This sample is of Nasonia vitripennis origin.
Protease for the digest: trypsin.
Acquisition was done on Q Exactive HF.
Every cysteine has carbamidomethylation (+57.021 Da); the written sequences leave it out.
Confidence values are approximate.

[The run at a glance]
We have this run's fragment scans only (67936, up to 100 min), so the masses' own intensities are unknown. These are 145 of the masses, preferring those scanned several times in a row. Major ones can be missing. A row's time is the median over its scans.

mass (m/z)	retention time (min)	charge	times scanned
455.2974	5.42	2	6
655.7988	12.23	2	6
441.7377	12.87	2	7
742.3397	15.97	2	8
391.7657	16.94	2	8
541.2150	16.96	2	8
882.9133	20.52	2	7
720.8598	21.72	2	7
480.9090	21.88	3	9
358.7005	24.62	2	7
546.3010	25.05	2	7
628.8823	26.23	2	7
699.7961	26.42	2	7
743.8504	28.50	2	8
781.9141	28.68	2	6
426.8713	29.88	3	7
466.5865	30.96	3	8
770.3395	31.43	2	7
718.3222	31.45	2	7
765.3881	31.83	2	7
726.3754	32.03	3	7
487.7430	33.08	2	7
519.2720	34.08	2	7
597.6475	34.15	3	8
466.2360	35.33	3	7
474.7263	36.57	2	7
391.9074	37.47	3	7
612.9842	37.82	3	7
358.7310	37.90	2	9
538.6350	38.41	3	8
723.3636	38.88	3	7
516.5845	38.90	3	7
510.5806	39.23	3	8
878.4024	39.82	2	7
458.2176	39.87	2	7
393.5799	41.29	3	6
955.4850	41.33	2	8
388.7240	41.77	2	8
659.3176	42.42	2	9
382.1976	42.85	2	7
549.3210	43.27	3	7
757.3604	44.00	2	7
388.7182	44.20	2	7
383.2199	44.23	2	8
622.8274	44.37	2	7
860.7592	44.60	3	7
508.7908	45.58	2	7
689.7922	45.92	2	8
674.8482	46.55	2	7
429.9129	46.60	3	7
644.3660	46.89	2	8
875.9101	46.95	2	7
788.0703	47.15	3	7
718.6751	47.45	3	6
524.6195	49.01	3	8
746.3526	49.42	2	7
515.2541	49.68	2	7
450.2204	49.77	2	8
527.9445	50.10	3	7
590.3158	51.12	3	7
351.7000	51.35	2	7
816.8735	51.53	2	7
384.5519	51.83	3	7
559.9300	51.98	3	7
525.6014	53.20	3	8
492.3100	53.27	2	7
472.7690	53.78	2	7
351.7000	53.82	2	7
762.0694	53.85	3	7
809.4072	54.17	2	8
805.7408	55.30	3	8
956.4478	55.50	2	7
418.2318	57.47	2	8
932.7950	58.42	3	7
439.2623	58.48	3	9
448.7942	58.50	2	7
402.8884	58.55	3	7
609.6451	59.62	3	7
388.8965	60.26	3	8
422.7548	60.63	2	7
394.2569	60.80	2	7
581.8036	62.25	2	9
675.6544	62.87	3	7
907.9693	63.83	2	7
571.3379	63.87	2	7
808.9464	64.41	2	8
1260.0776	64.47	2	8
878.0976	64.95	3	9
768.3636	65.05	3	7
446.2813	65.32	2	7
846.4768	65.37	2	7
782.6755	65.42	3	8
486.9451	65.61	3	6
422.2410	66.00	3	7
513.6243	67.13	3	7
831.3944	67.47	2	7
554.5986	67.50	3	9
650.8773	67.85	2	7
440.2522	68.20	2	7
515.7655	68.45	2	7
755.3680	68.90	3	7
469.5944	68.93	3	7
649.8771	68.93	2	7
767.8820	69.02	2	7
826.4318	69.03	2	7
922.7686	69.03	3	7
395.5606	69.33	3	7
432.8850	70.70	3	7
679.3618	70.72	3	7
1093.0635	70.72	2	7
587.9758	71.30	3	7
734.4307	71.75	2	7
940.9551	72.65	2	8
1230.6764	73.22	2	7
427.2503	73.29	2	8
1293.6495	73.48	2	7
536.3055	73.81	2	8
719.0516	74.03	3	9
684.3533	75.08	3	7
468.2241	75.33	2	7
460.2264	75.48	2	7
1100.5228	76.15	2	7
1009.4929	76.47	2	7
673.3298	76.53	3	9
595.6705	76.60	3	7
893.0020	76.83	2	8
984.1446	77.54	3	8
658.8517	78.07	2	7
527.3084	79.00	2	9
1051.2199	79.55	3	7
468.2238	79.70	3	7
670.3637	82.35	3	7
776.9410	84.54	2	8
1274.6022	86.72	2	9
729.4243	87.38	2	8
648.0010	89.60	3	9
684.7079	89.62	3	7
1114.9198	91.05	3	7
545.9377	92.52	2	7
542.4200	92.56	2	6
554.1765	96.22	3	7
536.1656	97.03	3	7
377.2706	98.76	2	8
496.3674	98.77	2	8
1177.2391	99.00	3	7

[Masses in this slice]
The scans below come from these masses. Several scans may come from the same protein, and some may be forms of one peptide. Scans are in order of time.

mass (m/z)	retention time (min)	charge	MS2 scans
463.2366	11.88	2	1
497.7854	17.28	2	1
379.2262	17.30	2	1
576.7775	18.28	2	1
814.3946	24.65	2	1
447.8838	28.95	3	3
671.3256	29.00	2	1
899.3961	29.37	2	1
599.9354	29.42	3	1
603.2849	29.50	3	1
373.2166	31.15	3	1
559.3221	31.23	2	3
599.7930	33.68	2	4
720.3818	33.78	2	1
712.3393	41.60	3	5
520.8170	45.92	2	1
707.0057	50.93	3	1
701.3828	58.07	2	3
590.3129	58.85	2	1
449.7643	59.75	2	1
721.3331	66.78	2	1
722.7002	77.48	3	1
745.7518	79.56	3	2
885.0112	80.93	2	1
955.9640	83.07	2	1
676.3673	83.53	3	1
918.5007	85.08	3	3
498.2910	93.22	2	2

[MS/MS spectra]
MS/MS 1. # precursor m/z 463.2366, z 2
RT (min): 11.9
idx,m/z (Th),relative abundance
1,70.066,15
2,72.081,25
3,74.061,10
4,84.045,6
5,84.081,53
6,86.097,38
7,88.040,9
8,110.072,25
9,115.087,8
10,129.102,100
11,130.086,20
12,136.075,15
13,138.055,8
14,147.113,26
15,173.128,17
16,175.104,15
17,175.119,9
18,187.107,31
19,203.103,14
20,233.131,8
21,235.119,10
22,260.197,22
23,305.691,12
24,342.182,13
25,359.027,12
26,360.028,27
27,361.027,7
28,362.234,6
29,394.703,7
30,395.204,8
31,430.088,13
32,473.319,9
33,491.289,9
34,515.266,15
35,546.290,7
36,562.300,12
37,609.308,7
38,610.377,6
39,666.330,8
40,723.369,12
Fragment matches: 147.113 = y1 +K, 491.289 = y5, 723.369 = y7 +TM, 203.103 = b2 +TT, 129.102 = y1-18, 130.086 = y1-17, 187.107 = y4-17^2, 74.061 = a1, 175.104 = a2, 84.081 = Imm-K-17
Candidate peptides: {"TTTMTTAAK": "90%"}

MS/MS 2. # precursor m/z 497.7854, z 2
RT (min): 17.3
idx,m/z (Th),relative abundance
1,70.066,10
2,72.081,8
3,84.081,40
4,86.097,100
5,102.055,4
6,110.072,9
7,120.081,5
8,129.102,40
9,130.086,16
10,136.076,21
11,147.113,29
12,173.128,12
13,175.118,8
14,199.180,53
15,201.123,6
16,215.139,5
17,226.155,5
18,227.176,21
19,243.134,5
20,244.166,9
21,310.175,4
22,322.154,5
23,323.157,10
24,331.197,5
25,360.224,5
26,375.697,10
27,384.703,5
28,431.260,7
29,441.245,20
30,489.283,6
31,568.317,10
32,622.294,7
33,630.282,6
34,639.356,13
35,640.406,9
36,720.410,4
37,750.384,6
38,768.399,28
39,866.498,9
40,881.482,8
Fragment matches: 147.113 = y1 +K, 360.224 = y3 +NV, 431.260 = y4 +A, 568.317 = y5 +H, 639.356 = y6 +A, 768.399 = y7 +E, 384.703 = y7^2, 881.482 = y8 +L, 441.245 = y8^2, 227.176 = b2 +IL, 129.102 = y1-18, 130.086 = y1-17, 750.384 = y7-18, 375.697 = y7-18^2, 199.180 = a2, 215.139 = LE-28 internal, 243.134 = LE internal, 72.081 = Imm-V, 84.081 = Imm-K-17, 86.097 = Imm-L/I, 102.055 = Imm-E, 110.072 = Imm-H
Candidate peptides: {"ILEAHANVK": "99%"}

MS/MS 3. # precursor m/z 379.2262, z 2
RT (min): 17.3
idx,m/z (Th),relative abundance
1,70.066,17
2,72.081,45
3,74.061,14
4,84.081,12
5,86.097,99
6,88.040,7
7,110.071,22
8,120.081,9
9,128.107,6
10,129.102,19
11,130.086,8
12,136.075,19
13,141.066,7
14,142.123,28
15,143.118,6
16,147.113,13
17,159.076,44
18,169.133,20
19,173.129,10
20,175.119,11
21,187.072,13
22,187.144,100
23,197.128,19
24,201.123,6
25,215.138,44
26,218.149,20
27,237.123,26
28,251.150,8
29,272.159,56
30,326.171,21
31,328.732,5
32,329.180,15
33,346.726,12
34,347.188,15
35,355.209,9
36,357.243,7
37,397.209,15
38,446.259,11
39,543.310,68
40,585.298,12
Fragment matches: 147.113 = y1 +K, 218.149 = y2 +A, 347.188 = y3 +E, 446.259 = y4 +V, 543.310 = y5 +P, 272.159 = y5^2, 215.138 = b2 +IT, 129.102 = y1-18, 130.086 = y1-17, 201.123 = y2-17, 329.180 = y3-18, 197.128 = b2-18, 187.144 = a2, 326.171 = PVE internal, 397.209 = PVEA internal, 70.066 = Imm-P, 72.081 = Imm-V, 74.061 = Imm-T, 84.081 = Imm-K-17, 86.097 = Imm-L/I
Candidate peptides: {"ITPVEAK": "99%"}

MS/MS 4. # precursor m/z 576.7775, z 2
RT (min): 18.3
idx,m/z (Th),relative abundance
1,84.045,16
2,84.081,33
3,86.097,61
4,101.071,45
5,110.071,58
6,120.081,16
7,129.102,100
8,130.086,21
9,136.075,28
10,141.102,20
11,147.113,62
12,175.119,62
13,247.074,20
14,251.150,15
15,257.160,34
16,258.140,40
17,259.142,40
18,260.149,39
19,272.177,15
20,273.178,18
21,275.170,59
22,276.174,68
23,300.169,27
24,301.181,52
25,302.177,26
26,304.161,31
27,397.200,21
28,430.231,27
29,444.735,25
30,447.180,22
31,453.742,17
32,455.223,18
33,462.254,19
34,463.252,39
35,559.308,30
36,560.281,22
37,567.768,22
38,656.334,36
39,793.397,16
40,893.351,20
Fragment matches: 147.113 = y1 +K, 656.334 = y6, 793.397 = y7 +H, 397.200 = y7^2, 453.742 = y8^2 +L, 247.074 = b2 +MD, 893.351 = b8, 447.180 = b8^2, 129.102 = y1-18, 130.086 = y1-17, 444.735 = y8-18^2, 567.768 = p-18^2, 84.081 = Imm-K-17, 86.097 = Imm-L/I, 110.071 = Imm-H
Candidate peptides: {"MDLHSGDHIK": "99%"}

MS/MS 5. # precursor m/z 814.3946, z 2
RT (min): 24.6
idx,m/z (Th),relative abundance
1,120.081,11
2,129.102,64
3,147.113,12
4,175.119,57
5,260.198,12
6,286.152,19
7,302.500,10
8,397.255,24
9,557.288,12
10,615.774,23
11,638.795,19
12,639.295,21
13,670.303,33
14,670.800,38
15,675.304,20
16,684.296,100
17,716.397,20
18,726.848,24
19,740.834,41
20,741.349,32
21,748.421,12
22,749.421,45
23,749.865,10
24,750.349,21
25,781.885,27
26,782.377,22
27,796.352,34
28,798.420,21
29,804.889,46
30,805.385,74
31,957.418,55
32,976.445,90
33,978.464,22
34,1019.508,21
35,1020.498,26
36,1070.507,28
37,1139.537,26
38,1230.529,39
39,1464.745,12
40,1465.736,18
Fragment matches: 147.113 = y1 +K, 260.198 = y2 +I, 397.255 = y3 +H, 557.288 = y4 +C, 1019.508 = y8, 286.152 = b2 +ER, 957.418 = b8, 1070.507 = b9 +I, 1230.529 = b10 +C, 615.774 = b10^2, 684.296 = b11^2 +H, 740.834 = b12^2 +I, 129.102 = y1-18, 675.304 = b11-18^2, 804.889 = p-18^2, 805.385 = p-17^2, 120.081 = Imm-F
Candidate peptides: {"ERHQGSFDICHIK with an M+1 precursor": "98%"}

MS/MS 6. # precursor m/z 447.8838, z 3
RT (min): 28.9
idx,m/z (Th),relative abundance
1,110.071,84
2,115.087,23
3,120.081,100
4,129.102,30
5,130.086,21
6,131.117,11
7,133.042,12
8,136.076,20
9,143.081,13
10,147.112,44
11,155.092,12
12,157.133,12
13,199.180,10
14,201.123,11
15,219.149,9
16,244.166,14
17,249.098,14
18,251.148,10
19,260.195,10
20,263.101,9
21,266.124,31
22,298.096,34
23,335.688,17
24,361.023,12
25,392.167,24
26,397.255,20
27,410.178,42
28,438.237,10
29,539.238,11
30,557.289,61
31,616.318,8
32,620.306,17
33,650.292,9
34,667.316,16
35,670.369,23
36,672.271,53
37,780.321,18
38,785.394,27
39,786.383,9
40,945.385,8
Fragment matches: 147.112 = y1 +K, 260.195 = y2 +I, 397.255 = y3 +H, 557.289 = y4 +C, 670.369 = y5 +I, 335.688 = y5^2, 785.394 = y6 +D, 266.124 = b2 +HQ, 410.178 = b4 +GS, 672.271 = b6 +FD, 945.385 = b8 +IC, 129.102 = y1-18, 130.086 = y1-17, 249.098 = b2-17, 392.167 = b4-18, 539.238 = b5-18, 251.148 = HI internal, 263.101 = FD internal, 298.096 = CH internal, 110.071 = Imm-H, 120.081 = Imm-F, 133.042 = Imm-C(cam)
Candidate peptides: {"HQGSFDICHIK": "99%"}

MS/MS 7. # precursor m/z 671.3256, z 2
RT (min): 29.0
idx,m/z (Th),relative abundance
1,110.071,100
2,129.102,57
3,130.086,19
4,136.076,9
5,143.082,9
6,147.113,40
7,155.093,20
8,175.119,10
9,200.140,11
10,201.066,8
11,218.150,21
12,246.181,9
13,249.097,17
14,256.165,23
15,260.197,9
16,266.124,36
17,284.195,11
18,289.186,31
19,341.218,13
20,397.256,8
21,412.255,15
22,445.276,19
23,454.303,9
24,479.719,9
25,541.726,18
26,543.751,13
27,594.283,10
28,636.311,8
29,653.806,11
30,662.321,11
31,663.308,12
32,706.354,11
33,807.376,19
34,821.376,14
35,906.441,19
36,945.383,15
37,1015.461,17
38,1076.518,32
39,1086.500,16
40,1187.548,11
The same neutral mass as scan 6, at another charge and at about the same time. Shared peaks include scan 6's b2, b8, y1, y2 and y3.
Fragment matches: 147.113 = y1 +K, 260.197 = y2 +I, 397.256 = y3 +H, 1076.518 = y9, 266.124 = b2 +HQ, 945.383 = b8, 541.726 = b9^2 +H, 129.102 = y1-18, 130.086 = y1-17, 1187.548 = y10-17, 594.283 = y10-17^2, 249.097 = b2-17, 662.321 = p-18^2, 110.071 = Imm-H
Candidate peptides: {"HQGSFDICHIK": "90%"}

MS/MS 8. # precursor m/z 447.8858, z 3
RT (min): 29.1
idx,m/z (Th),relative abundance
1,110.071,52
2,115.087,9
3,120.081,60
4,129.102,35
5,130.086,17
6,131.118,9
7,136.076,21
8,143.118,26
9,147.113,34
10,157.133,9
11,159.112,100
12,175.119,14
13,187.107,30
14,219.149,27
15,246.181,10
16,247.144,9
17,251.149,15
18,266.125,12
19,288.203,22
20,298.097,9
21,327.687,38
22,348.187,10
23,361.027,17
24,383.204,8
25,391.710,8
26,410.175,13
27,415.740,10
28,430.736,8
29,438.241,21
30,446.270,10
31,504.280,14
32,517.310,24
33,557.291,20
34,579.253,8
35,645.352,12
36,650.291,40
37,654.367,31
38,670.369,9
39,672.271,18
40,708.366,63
The same precursor as scan 6 and at about the same time. Shared peaks include scan 6's b2, b4, b6, y1, y4 and y5.
Fragment matches: 147.113 = y1 +K, 557.291 = y4 +CHI, 670.369 = y5 +I, 266.125 = b2 +HQ, 410.175 = b4 +GS, 672.271 = b6 +FD, 129.102 = y1-18, 130.086 = y1-17, 110.071 = Imm-H, 120.081 = Imm-F
Candidate peptides: {"HQGSFDICHIK": "99%"}

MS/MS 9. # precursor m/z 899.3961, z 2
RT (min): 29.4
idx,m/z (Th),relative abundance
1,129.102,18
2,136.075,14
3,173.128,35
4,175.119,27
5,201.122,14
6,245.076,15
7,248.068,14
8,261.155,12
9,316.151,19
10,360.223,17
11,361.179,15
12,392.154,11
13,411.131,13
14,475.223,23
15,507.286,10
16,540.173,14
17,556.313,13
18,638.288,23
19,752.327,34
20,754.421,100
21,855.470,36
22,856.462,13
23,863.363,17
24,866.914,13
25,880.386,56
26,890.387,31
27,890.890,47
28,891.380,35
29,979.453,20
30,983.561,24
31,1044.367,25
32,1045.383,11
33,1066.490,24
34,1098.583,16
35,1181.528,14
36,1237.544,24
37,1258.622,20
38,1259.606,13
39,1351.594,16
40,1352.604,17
Fragment matches: 175.119 = y1 +R, 556.313 = y5, 754.421 = y7 +PT, 855.470 = y8 +T, 983.561 = y9 +K, 1098.583 = y10 +D, 1258.622 = y11 +C, 248.068 = b2 +CS, 411.131 = b3 +Y, 540.173 = b4 +E, 1044.367 = b8, 890.387 = p-18^2, 890.890 = p-17^2, 136.075 = Imm-Y
Candidate peptides: {"CSYECDKTPTGPLNR": "99%"}

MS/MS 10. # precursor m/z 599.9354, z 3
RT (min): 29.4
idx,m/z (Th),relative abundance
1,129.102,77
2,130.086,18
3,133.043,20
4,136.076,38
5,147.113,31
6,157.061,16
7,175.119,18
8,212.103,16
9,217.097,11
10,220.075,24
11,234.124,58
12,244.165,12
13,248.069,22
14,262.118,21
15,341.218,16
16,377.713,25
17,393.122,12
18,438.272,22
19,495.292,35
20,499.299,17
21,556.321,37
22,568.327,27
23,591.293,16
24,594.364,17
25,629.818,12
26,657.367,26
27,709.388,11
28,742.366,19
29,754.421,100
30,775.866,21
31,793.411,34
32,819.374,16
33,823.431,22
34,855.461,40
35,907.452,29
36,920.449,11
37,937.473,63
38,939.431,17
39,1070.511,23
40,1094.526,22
The same neutral mass as scan 9, in a different charge state and at about the same time. Shared peaks include that scan's b2, y1, y5, y7 and y8.
Fragment matches: 175.119 = y1 +R, 499.299 = y4 +PLN, 556.321 = y5 +G, 657.367 = y6 +T, 754.421 = y7 +P, 377.713 = y7^2, 855.461 = y8 +T, 629.818 = y11^2 +CDK, 775.866 = y13^2 +YE, 819.374 = y14^2 +S, 248.069 = b2 +CS, 393.122 = b3-18, 133.043 = a1, 220.075 = a2, 136.076 = Imm-Y
Candidate peptides: {"CSYECDKTPTGPLNR": "99%"}

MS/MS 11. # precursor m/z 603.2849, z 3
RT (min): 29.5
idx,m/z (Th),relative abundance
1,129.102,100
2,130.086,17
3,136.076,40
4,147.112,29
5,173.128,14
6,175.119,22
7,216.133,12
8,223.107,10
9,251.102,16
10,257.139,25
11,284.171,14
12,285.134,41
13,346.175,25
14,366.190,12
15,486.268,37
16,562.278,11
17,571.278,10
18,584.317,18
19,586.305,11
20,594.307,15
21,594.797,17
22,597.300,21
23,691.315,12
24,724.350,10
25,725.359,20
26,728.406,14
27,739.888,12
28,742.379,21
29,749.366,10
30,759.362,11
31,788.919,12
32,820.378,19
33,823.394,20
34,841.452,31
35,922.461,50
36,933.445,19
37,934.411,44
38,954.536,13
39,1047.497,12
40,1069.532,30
Fragment matches: 147.112 = y1 +K, 284.171 = y2 +H, 562.278 = y4 +MF, 691.315 = y5 +E, 820.378 = y6 +E, 934.411 = y7 +N, 1047.497 = y8 +L, 216.133 = b2 +SK, 759.362 = b7, 129.102 = y1-18, 130.086 = y1-17
Candidate peptides: {"SKEANQTLNEEMFHK with an M+2 precursor": "55%", "SKEAN[Deamidated]QTLNEEMFHK with an M+1 precursor": "25%", "SKEANQ[Deamidated]TLNEEMFHK with an M+1 precursor": "5%"}
The 1 Da shift has two readings: isotope or deamidation.

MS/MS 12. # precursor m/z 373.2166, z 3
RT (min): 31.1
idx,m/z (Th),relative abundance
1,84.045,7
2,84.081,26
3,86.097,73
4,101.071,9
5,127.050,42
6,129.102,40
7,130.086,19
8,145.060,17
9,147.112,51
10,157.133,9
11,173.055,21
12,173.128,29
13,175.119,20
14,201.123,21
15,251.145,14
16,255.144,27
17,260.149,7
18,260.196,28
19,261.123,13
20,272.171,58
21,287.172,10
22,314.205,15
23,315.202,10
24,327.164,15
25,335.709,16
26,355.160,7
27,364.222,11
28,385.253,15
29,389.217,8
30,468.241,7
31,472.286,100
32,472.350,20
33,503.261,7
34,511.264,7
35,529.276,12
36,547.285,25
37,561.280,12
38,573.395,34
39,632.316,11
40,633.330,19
Fragment matches: 175.119 = y1 +R, 272.171 = y2 +P, 385.253 = y3 +L, 472.286 = y4 +S, 287.172 = b3 +GTK, 547.285 = b5 +PY, 255.144 = y2-17, 529.276 = b5-18, 389.217 = KPY internal, 84.081 = Imm-K-17, 86.097 = Imm-L/I
Candidate peptides: {"GTKPYVSLPR": "99%"}

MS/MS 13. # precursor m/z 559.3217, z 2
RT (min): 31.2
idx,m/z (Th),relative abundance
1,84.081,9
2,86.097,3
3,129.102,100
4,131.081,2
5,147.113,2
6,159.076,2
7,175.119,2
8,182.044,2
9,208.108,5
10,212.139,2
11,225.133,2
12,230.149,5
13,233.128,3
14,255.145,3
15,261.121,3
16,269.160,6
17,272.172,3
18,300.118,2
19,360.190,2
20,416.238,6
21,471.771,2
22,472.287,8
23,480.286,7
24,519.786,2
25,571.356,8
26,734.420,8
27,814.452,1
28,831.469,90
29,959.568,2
The same neutral mass as scan 12, in a different charge state and at about the same time. Shared peaks include scan 12's y1, y2 and y4.
Fragment matches: 175.119 = y1 +R, 272.172 = y2 +P, 472.287 = y4 +SL, 571.356 = y5 +V, 734.420 = y6 +Y, 831.469 = y7 +P, 416.238 = y7^2, 959.568 = y8 +K, 480.286 = y8^2, 159.076 = b2 +GT, 255.145 = y2-17, 814.452 = y7-17, 471.771 = y8-17^2, 269.160 = b3-18, 131.081 = a2, 212.139 = TK-18 internal, 230.149 = TK internal, 233.128 = PY-28 internal, 261.121 = PY internal, 360.190 = PYV internal, 84.081 = Imm-K-17, 86.097 = Imm-L/I
Candidate peptides: {"GTKPYVSLPR": "99%"}

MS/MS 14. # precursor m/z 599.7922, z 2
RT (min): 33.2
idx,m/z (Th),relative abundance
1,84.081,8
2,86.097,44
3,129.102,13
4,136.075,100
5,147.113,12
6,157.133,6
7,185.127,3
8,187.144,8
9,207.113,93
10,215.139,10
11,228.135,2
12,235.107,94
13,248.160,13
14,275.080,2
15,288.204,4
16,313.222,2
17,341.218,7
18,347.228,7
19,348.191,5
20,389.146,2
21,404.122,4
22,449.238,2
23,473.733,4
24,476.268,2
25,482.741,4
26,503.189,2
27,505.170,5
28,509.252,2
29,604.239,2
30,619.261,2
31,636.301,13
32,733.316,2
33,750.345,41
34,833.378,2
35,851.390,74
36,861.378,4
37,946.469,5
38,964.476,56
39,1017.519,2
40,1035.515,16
Fragment matches: 147.113 = y1 +K, 248.160 = y2 +T, 347.228 = y3 +V, 476.268 = y4 +E, 636.301 = y5 +C, 750.345 = y6 +N, 851.390 = y7 +T, 964.476 = y8 +L, 482.741 = y8^2, 1035.515 = y9 +A, 235.107 = b2 +YA, 348.191 = b3 +L, 449.238 = b4 +T, 129.102 = y1-18, 733.316 = y6-17, 833.378 = y7-18, 946.469 = y8-18, 473.733 = y8-18^2, 509.252 = y9-18^2, 207.113 = a2, 157.133 = AL-28 internal, 185.127 = AL internal, 187.144 = LT-28 internal, 215.139 = LT internal, 275.080 = NC internal, 389.146 = CEV internal, 404.122 = NCE internal, 503.189 = NCEV internal, 505.170 = TNCE internal, 84.081 = Imm-K-17, 86.097 = Imm-L/I, 136.075 = Imm-Y
Candidate peptides: {"YALTNCEVTK": "99%"}

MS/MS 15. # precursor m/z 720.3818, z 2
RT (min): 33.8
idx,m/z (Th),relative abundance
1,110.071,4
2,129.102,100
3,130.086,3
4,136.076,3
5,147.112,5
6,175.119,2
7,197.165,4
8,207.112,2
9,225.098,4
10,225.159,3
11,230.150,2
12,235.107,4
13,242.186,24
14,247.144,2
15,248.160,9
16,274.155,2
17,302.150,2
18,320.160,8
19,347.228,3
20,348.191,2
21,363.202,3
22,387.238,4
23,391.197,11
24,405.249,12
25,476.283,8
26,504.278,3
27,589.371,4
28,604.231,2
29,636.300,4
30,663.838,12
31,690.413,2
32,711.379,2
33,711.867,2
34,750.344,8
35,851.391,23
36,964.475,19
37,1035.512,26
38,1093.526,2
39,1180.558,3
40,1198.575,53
Compared with scan 14, this peptide measures about 241.18 Da heavier. Shared peaks include that scan's y1, y2, y3, y5, y6, y7 and y9. Moved by the same mass: that scan's b2 to 476.283 (b4 here), b3 to 589.371 (b5 here), b4 to 690.413 (b6 here).
Fragment matches: 147.112 = y1 +K, 248.160 = y2 +T, 347.228 = y3 +V, 636.300 = y5 +CE, 750.344 = y6 +N, 851.391 = y7 +T, 1035.512 = y9 +AL, 1198.575 = y10 +Y, 663.838 = y11^2 +K, 242.186 = b2 +LK, 405.249 = b3 +Y, 476.283 = b4 +A, 589.371 = b5 +L, 690.413 = b6 +T, 1093.526 = b9 +NCE, 129.102 = y1-18, 130.086 = y1-17, 230.150 = y2-18, 1180.558 = y10-18, 225.159 = b2-17, 387.238 = b3-18, 711.379 = p-18^2, 711.867 = p-17^2, 207.112 = YA-28 internal, 235.107 = YA internal, 348.191 = YAL internal, 363.202 = KYA internal, 136.076 = Imm-Y
Candidate peptides: {"LKYALTNCEVTK": "99%"}

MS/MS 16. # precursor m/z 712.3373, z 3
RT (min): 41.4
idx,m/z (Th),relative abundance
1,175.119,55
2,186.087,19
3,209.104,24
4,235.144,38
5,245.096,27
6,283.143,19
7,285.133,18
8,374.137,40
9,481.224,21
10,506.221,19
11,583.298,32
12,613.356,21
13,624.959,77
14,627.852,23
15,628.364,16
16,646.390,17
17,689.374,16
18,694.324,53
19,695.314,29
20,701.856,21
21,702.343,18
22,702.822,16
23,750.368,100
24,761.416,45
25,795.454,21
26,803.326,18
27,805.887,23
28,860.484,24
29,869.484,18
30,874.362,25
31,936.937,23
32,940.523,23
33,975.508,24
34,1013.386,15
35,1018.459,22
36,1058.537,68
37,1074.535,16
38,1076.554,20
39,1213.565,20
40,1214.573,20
Fragment matches: 175.119 = y1 +R, 646.390 = y5, 761.416 = y6 +D, 860.484 = y7 +V, 975.508 = y8 +D, 1076.554 = y9 +T, 750.368 = y13^2, 936.937 = y16^2 +PM[Oxidation]E, 624.959 = y16^3, 1018.459 = y17^2 +Y, 1058.537 = y9-18, 805.887 = y14-18^2, 235.144 = a2, 245.096 = PM[Oxidation] internal, 374.137 = PM[Oxidation]E internal
Candidate peptides: {"VYPM[Oxidation]EPPNDTDVDETIKR": "99%"}

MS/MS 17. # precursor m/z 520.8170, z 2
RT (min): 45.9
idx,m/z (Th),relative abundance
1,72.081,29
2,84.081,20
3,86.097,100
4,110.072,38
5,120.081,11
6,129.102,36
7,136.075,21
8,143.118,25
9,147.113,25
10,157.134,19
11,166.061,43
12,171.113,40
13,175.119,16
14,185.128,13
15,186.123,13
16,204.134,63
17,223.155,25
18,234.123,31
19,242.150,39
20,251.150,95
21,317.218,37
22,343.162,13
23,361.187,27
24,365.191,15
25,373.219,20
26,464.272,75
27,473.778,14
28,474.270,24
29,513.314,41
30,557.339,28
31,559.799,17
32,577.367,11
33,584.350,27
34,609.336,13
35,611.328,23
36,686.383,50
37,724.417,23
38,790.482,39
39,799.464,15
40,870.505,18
Fragment matches: 147.113 = y1 +K, 204.134 = y2 +G, 317.218 = y3 +I, 577.367 = y5 +FI, 790.482 = y7 +NV, 464.272 = y8^2 +H, 251.150 = b2 +LH, 365.191 = b3 +N, 611.328 = b5 +VF, 724.417 = b6 +I, 129.102 = y1-18, 186.123 = y2-18, 223.155 = a2, 361.187 = NVF internal, 474.270 = NVFI internal, 72.081 = Imm-V, 84.081 = Imm-K-17, 86.097 = Imm-L/I, 110.072 = Imm-H, 120.081 = Imm-F
Candidate peptides: {"LHNVFIIGK": "99%"}
Likely also present: VAAIEALPTR (2+), giving 171.113 = b2, 175.119 = y1, 242.150 = b3, 373.219 = y3, 557.339 = y5, 686.383 = y6, 799.464 = y7, 870.505 = y8

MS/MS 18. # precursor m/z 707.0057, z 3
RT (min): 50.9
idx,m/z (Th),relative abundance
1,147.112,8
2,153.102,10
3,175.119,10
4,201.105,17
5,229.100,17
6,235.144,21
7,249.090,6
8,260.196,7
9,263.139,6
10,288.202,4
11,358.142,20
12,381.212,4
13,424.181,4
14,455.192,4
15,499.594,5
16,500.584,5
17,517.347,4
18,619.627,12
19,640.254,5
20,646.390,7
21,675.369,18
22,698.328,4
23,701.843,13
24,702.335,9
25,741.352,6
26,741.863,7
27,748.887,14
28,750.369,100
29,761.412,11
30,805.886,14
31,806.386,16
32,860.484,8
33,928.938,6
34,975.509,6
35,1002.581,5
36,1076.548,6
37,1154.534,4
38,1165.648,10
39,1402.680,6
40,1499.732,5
Compared with scan 16, this peptide measures about 15.99 Da lighter. The peaks in common include scan 16's y1, y5, y6, y7, y8, y9 and y13^2. Moved by the same mass, divided by the ion's charge: scan 16's y16^2 to 928.938, y16^3 to 619.627.
Fragment matches: 175.119 = y1 +R, 517.347 = y4 +TIK, 646.390 = y5 +E, 761.412 = y6 +D, 381.212 = y6^2, 860.484 = y7 +V, 975.509 = y8 +D, 1076.548 = y9 +T, 1402.680 = y12 +PND, 701.843 = y12^2, 1499.732 = y13 +P, 750.369 = y13^2, 928.938 = y16^2 +PME, 619.627 = y16^3, 263.139 = b2 +VY, 741.863 = y13-17^2, 805.886 = y14-18^2, 235.144 = a2, 201.105 = PM-28 internal, 229.100 = PM internal, 358.142 = PME internal, 424.181 = PPND internal, 455.192 = PMEP internal, 640.254 = PPNDTD internal, 806.386 = y14-18^2 iso1
Candidate peptides: {"VYPMEPPNDTDVDETIKR": "99%"}

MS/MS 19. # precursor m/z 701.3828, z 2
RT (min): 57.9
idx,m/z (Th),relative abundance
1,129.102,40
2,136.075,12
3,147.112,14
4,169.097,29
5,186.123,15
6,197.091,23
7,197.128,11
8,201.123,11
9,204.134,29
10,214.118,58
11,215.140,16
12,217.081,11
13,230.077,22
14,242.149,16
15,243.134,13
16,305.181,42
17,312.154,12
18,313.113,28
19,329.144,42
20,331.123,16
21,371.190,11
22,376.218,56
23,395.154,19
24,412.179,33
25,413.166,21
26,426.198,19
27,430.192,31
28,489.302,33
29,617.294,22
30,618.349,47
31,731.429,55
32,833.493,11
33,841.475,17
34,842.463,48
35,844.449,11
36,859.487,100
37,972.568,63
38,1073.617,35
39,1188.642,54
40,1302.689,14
Fragment matches: 147.112 = y1 +K, 204.134 = y2 +G, 305.181 = y3 +T, 376.218 = y4 +A, 489.302 = y5 +I, 618.349 = y6 +E, 731.429 = y7 +L, 859.487 = y8 +Q, 972.568 = y9 +I, 1073.617 = y10 +T, 1188.642 = y11 +D, 1302.689 = y12 +N, 214.118 = b2 +VN, 329.144 = b3 +D, 430.192 = b4 +T, 129.102 = y1-18, 841.475 = y8-18, 842.463 = y8-17, 197.091 = b2-17, 412.179 = b4-18, 413.166 = b4-17, 186.123 = a2, 197.128 = TI-18 internal, 215.140 = TI internal, 217.081 = DT internal, 230.077 = ND internal, 242.149 = IQ internal, 243.134 = LE internal, 313.113 = NDT-18 internal, 331.123 = NDT internal, 371.190 = QLE internal
Candidate peptides: {"VNDTIQLEIATGK": "99%"}

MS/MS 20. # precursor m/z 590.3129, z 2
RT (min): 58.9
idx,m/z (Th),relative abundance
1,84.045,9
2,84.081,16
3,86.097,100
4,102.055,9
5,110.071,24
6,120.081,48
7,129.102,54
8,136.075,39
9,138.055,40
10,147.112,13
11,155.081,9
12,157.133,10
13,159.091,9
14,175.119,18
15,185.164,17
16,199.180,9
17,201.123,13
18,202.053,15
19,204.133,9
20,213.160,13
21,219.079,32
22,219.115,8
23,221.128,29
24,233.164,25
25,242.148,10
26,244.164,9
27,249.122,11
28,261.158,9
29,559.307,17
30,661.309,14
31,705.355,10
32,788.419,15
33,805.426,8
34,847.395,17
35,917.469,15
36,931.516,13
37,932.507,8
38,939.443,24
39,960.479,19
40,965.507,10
Fragment matches: 147.112 = y1 +K, 931.516 = y8, 249.122 = b2 +TF, 129.102 = y1-18, 221.128 = a2, 84.081 = Imm-K-17, 86.097 = Imm-L/I, 120.081 = Imm-F
Candidate peptides: {"TFNAVINLCK": "60%"}

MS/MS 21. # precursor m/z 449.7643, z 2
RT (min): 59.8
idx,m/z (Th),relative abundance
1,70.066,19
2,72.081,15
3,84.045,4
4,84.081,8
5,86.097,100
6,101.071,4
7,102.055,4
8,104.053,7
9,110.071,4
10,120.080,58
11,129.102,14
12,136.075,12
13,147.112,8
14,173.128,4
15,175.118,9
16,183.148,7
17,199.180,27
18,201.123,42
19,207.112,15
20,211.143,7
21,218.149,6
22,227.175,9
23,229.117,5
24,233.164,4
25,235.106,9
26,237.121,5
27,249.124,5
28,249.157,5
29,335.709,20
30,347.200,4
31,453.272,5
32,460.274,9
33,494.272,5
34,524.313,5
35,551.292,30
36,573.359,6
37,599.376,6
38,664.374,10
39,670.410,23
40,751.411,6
Fragment matches: 147.112 = y1 +K, 218.149 = y2 +A, 460.274 = y4 +IE, 573.359 = y5 +L, 670.410 = y6 +P, 335.709 = y6^2, 229.117 = b2 +DL, 129.102 = y1-18, 201.123 = a2, 183.148 = LP-28 internal, 199.180 = LI-28 internal, 211.143 = LP internal, 227.175 = LI internal, 453.272 = PLIE internal, 70.066 = Imm-P, 84.045 = Imm-E-18, 84.081 = Imm-K-17, 86.097 = Imm-L/I, 102.055 = Imm-E
Candidate peptides: {"DLPLIEAK": "99%"}
Likely also present: FSIGFATR (2+), giving 175.118 = y1, 235.106 = b2, 347.200 = y3, 494.272 = y4, 551.292 = y5, 664.374 = y6, 751.411 = y7

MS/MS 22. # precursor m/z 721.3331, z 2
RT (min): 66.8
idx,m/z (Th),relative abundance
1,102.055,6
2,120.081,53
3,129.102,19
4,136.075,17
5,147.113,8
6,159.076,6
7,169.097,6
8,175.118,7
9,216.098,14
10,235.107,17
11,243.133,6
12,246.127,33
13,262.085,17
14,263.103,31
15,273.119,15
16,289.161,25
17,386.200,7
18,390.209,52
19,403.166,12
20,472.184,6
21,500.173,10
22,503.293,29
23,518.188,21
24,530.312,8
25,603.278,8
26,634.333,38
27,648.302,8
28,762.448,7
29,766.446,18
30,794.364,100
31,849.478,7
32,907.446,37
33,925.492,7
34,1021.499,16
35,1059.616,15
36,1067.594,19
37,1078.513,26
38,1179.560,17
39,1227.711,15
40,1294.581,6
Fragment matches: 175.118 = y1 +R, 289.161 = y3 +GG, 390.209 = y4 +T, 503.293 = y5 +I, 634.333 = y6 +M, 794.364 = y7 +C, 907.446 = y8 +L, 1021.499 = y9 +N, 1078.513 = y10 +G, 1179.560 = y11 +T, 1294.581 = y12 +D, 263.103 = b2 +FD, 648.302 = b6, 518.188 = b5-17, 235.107 = a2, 159.076 = TG internal, 216.098 = TGG internal, 273.119 = TGN internal, 386.200 = TGNL internal, 120.081 = Imm-F
Candidate peptides: {"FDTGNLCMITGGR": "99%"}

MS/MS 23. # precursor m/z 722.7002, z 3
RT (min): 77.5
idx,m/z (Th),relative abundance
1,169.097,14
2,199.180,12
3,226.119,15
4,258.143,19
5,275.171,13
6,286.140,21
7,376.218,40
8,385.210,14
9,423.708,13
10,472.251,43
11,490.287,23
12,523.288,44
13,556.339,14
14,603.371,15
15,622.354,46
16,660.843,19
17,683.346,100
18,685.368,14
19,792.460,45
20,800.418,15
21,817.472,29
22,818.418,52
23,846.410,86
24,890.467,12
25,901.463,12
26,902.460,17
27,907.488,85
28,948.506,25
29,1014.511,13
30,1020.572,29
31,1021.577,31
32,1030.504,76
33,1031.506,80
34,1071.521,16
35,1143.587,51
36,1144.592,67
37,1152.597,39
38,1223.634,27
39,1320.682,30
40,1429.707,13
Fragment matches: 490.287 = y4, 603.371 = y5 +I, 817.472 = y7 +DV, 948.506 = y8 +M, 1152.597 = y10 +GF, 1223.634 = y11 +A, 1320.682 = y12 +P, 660.843 = y12^2, 472.251 = b4, 683.346 = b6 +PN, 846.410 = b7 +Y, 423.708 = b7^2, 1071.521 = b10 +PAG, 258.143 = y2-18, 818.418 = a7, 226.119 = PAG internal
Candidate peptides: {"VRTDPNYPAGFMDVITIEK": "99%"}
Likely also present: KLGGTVEDTELIDGIVFTQK (3+), giving 275.171 = y2, 376.218 = y3, 523.288 = y4, 622.354 = y5, 792.460 = y7, 800.418 = b8, 901.463 = b9, 907.488 = y8, 1020.572 = y9, 1030.504 = b10, 1143.587 = b11

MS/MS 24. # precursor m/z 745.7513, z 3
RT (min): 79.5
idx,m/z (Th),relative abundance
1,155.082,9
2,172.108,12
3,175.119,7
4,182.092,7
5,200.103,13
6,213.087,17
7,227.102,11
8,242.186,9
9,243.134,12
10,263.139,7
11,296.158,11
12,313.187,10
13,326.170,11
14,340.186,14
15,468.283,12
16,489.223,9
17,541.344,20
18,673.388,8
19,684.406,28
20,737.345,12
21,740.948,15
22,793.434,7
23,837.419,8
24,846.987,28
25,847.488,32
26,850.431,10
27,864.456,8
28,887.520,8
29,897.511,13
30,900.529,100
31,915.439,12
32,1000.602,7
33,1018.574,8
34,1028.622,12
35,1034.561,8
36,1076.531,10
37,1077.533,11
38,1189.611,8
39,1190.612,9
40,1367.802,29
Fragment matches: 175.119 = y1 +R, 541.344 = y5, 900.529 = y8 +PYV, 1028.622 = y9 +K, 1367.802 = y12 +PEL, 684.406 = y12^2, 740.948 = y13^2 +I, 846.987 = y15^2 +PD, 897.511 = y16^2 +T, 1018.574 = y18^2 +LE, 200.103 = b2 +QA, 313.187 = b3 +L, 182.092 = b2-18, 296.158 = b3-17, 737.345 = b7-18, 850.431 = b8-18, 1076.531 = b10-18, 1189.611 = b11-18, 172.108 = a2, 155.082 = PG internal, 213.087 = PD internal, 227.102 = PE internal, 242.186 = LK internal, 243.134 = LE internal, 263.139 = YV internal, 326.170 = PDI internal, 340.186 = IPE internal, 468.283 = PELK internal, 847.488 = y15^2 iso1, 1077.533 = b10-18 iso1, 1190.612 = b11-18 iso1
Candidate peptides: {"QALETPDIPELKPYVPGVIR": "99%"}

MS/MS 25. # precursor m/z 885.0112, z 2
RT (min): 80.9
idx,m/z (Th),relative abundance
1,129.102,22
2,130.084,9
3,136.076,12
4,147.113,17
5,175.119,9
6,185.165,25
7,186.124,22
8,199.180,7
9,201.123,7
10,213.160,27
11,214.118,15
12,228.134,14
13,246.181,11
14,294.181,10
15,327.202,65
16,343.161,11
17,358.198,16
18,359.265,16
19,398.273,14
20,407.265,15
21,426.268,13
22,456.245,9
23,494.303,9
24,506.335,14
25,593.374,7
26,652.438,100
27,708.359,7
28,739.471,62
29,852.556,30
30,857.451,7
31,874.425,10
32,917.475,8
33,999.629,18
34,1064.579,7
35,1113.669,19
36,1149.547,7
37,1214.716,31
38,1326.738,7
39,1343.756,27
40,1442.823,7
Fragment matches: 147.113 = y1 +K, 246.181 = y2 +V, 359.265 = y3 +I, 652.438 = y6 +PPV, 739.471 = y7 +S, 852.556 = y8 +I, 999.629 = y9 +F, 1113.669 = y10 +N, 1214.716 = y11 +T, 1343.756 = y12 +E, 1442.823 = y13 +V, 213.160 = b2 +VL, 327.202 = b3 +N, 426.268 = b4 +V, 917.475 = b8, 129.102 = y1-18, 130.084 = y1-17, 1326.738 = y12-17, 185.165 = a2, 398.273 = a4, 186.124 = NV-28 internal, 201.123 = IS internal, 214.118 = NV internal, 228.134 = LN internal, 294.181 = PPV internal, 343.161 = NVE internal, 407.265 = PPVI internal, 456.245 = LNVE internal, 506.335 = PPVIV internal
Candidate peptides: {"VLNVETNFISPPVIVK": "99%"}

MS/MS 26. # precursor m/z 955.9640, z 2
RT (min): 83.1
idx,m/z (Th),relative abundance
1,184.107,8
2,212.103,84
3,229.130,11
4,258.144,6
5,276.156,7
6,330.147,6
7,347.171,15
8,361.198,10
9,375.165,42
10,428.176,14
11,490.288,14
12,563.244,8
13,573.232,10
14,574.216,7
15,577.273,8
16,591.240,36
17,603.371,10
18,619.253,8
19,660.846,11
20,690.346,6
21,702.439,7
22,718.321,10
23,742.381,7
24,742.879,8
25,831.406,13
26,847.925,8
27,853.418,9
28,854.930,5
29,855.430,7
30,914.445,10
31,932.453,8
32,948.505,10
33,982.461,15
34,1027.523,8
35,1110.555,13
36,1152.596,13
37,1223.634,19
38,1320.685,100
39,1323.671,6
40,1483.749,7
Against scan 23, the neutral mass is about 255.17 Da lighter. Recurring here: scan 23's y4, y5, y8, y10, y11, y12 and y12^2. Moved by the same mass: scan 23's b6 to 428.176 (b4 here), b7 to 591.240 (b5 here).
Fragment matches: 276.156 = y2 +EK, 490.288 = y4 +TI, 603.371 = y5 +I, 702.439 = y6 +V, 948.505 = y8 +MD, 1152.596 = y10 +GF, 1223.634 = y11 +A, 1320.685 = y12 +P, 660.846 = y12^2, 1483.749 = y13 +Y, 742.381 = y13^2, 847.925 = y15^2 +PN, 428.176 = b4, 591.240 = b5 +Y, 258.144 = y2-18, 573.232 = b5-18, 574.216 = b5-17, 563.244 = a5, 184.107 = PN-28 internal, 212.103 = PN internal, 375.165 = PNY internal, 619.253 = PAGFMD internal, 742.879 = y13^2 iso1
Candidate peptides: {"TDPNYPAGFMDVITIEK": "99%"}

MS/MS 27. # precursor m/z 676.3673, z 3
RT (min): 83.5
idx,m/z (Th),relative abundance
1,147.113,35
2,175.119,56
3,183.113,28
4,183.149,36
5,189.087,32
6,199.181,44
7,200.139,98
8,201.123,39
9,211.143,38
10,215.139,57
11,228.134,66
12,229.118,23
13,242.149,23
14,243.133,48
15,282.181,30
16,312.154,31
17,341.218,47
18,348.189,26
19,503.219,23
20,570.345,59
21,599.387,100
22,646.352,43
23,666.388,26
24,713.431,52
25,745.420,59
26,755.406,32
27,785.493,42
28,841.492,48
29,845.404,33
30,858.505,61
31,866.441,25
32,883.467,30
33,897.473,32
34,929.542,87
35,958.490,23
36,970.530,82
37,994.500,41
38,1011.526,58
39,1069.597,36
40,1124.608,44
Fragment matches: 175.119 = y1 +R, 599.387 = y5, 713.431 = y6 +N, 841.492 = y7 +Q, 970.530 = y8 +E, 1069.597 = y9 +V, 243.133 = b2 +IE, 503.219 = b4 +ME, 845.404 = b7 +ITQ, 958.490 = b8 +L, 215.139 = a2, 341.218 = QLV internal
Candidate peptides: {"IEMEITQLVEQNPTLLR": "99%"}

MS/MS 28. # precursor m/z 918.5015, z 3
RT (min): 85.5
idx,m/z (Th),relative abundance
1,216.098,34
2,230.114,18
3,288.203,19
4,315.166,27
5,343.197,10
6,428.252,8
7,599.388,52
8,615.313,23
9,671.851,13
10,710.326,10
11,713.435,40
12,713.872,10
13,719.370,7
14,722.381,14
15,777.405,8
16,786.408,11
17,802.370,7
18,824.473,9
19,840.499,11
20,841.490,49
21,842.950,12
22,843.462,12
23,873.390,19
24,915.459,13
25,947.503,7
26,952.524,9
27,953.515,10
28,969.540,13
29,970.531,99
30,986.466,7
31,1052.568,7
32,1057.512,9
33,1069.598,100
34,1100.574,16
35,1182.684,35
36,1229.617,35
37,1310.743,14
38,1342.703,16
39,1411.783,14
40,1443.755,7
Relative to scan 27, the neutral mass is about 726.40 Da heavier. Shared peaks include scan 27's y5, y6, y7, y8 and y9. Moved by the same mass: scan 27's b2 to 969.540 (b9 here), b4 to 1229.617 (b11 here).
Fragment matches: 288.203 = y2 +LR, 599.388 = y5 +PTL, 713.435 = y6 +N, 841.490 = y7 +Q, 970.531 = y8 +E, 1069.598 = y9 +V, 1182.684 = y10 +L, 1310.743 = y11 +Q, 1411.783 = y12 +T, 216.098 = b2 +SQ, 315.166 = b3 +V, 428.252 = b4 +L, 840.499 = b8, 969.540 = b9 +E, 1100.574 = b10 +M, 1229.617 = b11 +E, 615.313 = b11^2, 1342.703 = b12 +I, 671.851 = b12^2, 1443.755 = b13 +T, 722.381 = b13^2, 786.408 = b14^2 +Q, 842.950 = b15^2 +L, 1052.568 = y9-17, 713.872 = b13-17^2, 777.405 = b14-18^2, 230.114 = TQ internal, 343.197 = ITQ internal
Candidate peptides: {"SQVLGNKIEMEITQLVEQNPTLLR": "99%"}

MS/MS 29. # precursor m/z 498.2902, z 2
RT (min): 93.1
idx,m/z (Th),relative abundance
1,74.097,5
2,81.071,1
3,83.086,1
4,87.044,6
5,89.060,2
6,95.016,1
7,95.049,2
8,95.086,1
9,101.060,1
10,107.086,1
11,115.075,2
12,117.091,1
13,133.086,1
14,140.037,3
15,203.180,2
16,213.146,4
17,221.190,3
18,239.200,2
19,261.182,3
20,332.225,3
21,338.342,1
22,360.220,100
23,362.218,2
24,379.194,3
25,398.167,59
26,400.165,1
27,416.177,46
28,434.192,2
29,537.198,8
Fragment matches: no assignments
Candidate peptides: none found

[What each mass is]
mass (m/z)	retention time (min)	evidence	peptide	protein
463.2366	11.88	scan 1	TTTMTTAAK	Tropomodulin (A0A7M7T6F5)
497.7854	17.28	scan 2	ILEAHANVK	PH domain-containing protein (A0A7M7G2S7)
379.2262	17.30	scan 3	ITPVEAK	40S ribosomal protein S4 (A0A7M7G1B5)
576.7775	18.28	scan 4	MDLHSGDHIK	PH domain-containing protein (A0A7M7G2S7)
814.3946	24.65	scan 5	ERHQGSFDICHIK with an M+1 precursor	40S ribosomal protein S4 (A0A7M7G1B5)
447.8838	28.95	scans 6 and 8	HQGSFDICHIK	40S ribosomal protein S4 (A0A7M7G1B5)
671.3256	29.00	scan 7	HQGSFDICHIK	40S ribosomal protein S4 (A0A7M7G1B5)
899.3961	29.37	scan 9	CSYECDKTPTGPLNR	Tropomodulin (A0A7M7T6F5)
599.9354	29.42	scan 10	CSYECDKTPTGPLNR	Tropomodulin (A0A7M7T6F5)
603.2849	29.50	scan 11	SKEANQTLNEEMFHK with an M+2 precursor (uncertain)	PH domain-containing protein (A0A7M7G2S7)
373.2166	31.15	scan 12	GTKPYVSLPR	40S ribosomal protein S4 (A0A7M7G1B5)
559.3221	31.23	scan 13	GTKPYVSLPR	40S ribosomal protein S4 (A0A7M7G1B5)
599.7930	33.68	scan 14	YALTNCEVTK	40S ribosomal protein S4 (A0A7M7G1B5)
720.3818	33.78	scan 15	LKYALTNCEVTK	40S ribosomal protein S4 (A0A7M7G1B5)
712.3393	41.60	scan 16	VYPM[Oxidation]EPPNDTDVDETIKR	Tropomodulin (A0A7M7T6F5)
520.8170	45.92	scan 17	LHNVFIIGK	40S ribosomal protein S4 (A0A7M7G1B5)
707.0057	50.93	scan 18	VYPMEPPNDTDVDETIKR	Tropomodulin (A0A7M7T6F5)
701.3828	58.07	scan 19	VNDTIQLEIATGK	40S ribosomal protein S4 (A0A7M7G1B5)
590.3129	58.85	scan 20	TFNAVINLCK (uncertain)	PH domain-containing protein (A0A7M7G2S7), if the peptide is right
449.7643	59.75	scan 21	DLPLIEAK	PH domain-containing protein (A0A7M7G2S7)
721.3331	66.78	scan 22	FDTGNLCMITGGR	40S ribosomal protein S4 (A0A7M7G1B5)
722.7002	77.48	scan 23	VRTDPNYPAGFMDVITIEK	40S ribosomal protein S4 (A0A7M7G1B5)
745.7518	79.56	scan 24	QALETPDIPELKPYVPGVIR	Tropomodulin (A0A7M7T6F5)
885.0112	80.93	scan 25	VLNVETNFISPPVIVK	Tropomodulin (A0A7M7T6F5)
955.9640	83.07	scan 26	TDPNYPAGFMDVITIEK	40S ribosomal protein S4 (A0A7M7G1B5)
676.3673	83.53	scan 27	IEMEITQLVEQNPTLLR	Tropomodulin (A0A7M7T6F5)
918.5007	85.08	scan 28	SQVLGNKIEMEITQLVEQNPTLLR	Tropomodulin (A0A7M7T6F5)
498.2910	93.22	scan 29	not assigned	-

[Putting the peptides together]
- Scans 1, 9, 10, 16, 18, 24, 25, 27 and 28: 7 peptides of Tropomodulin (A0A7M7T6F5). These scans cover residues 71-79, 125-139, 149-168, 253-270, 337-352 and 373-396 of its 473 residues.
- Scans 2, 4, 11 and 21: 4 peptides of PH domain-containing protein (A0A7M7G2S7). These scans cover residues 574-590, 631-640 and 694-708 of its 714 residues. Scan 20 may belong here too.
- Scans 3, 5, 6, 7, 8, 12, 13, 14, 15, 17, 19, 22, 23 and 26: 11 peptides of 40S ribosomal protein S4 (100115802, A0A7M7G1B5). These scans cover residues 52-63, 76-94, 114-120, 156-168, 175-187, 199-211 and 222-240 of its 262 residues.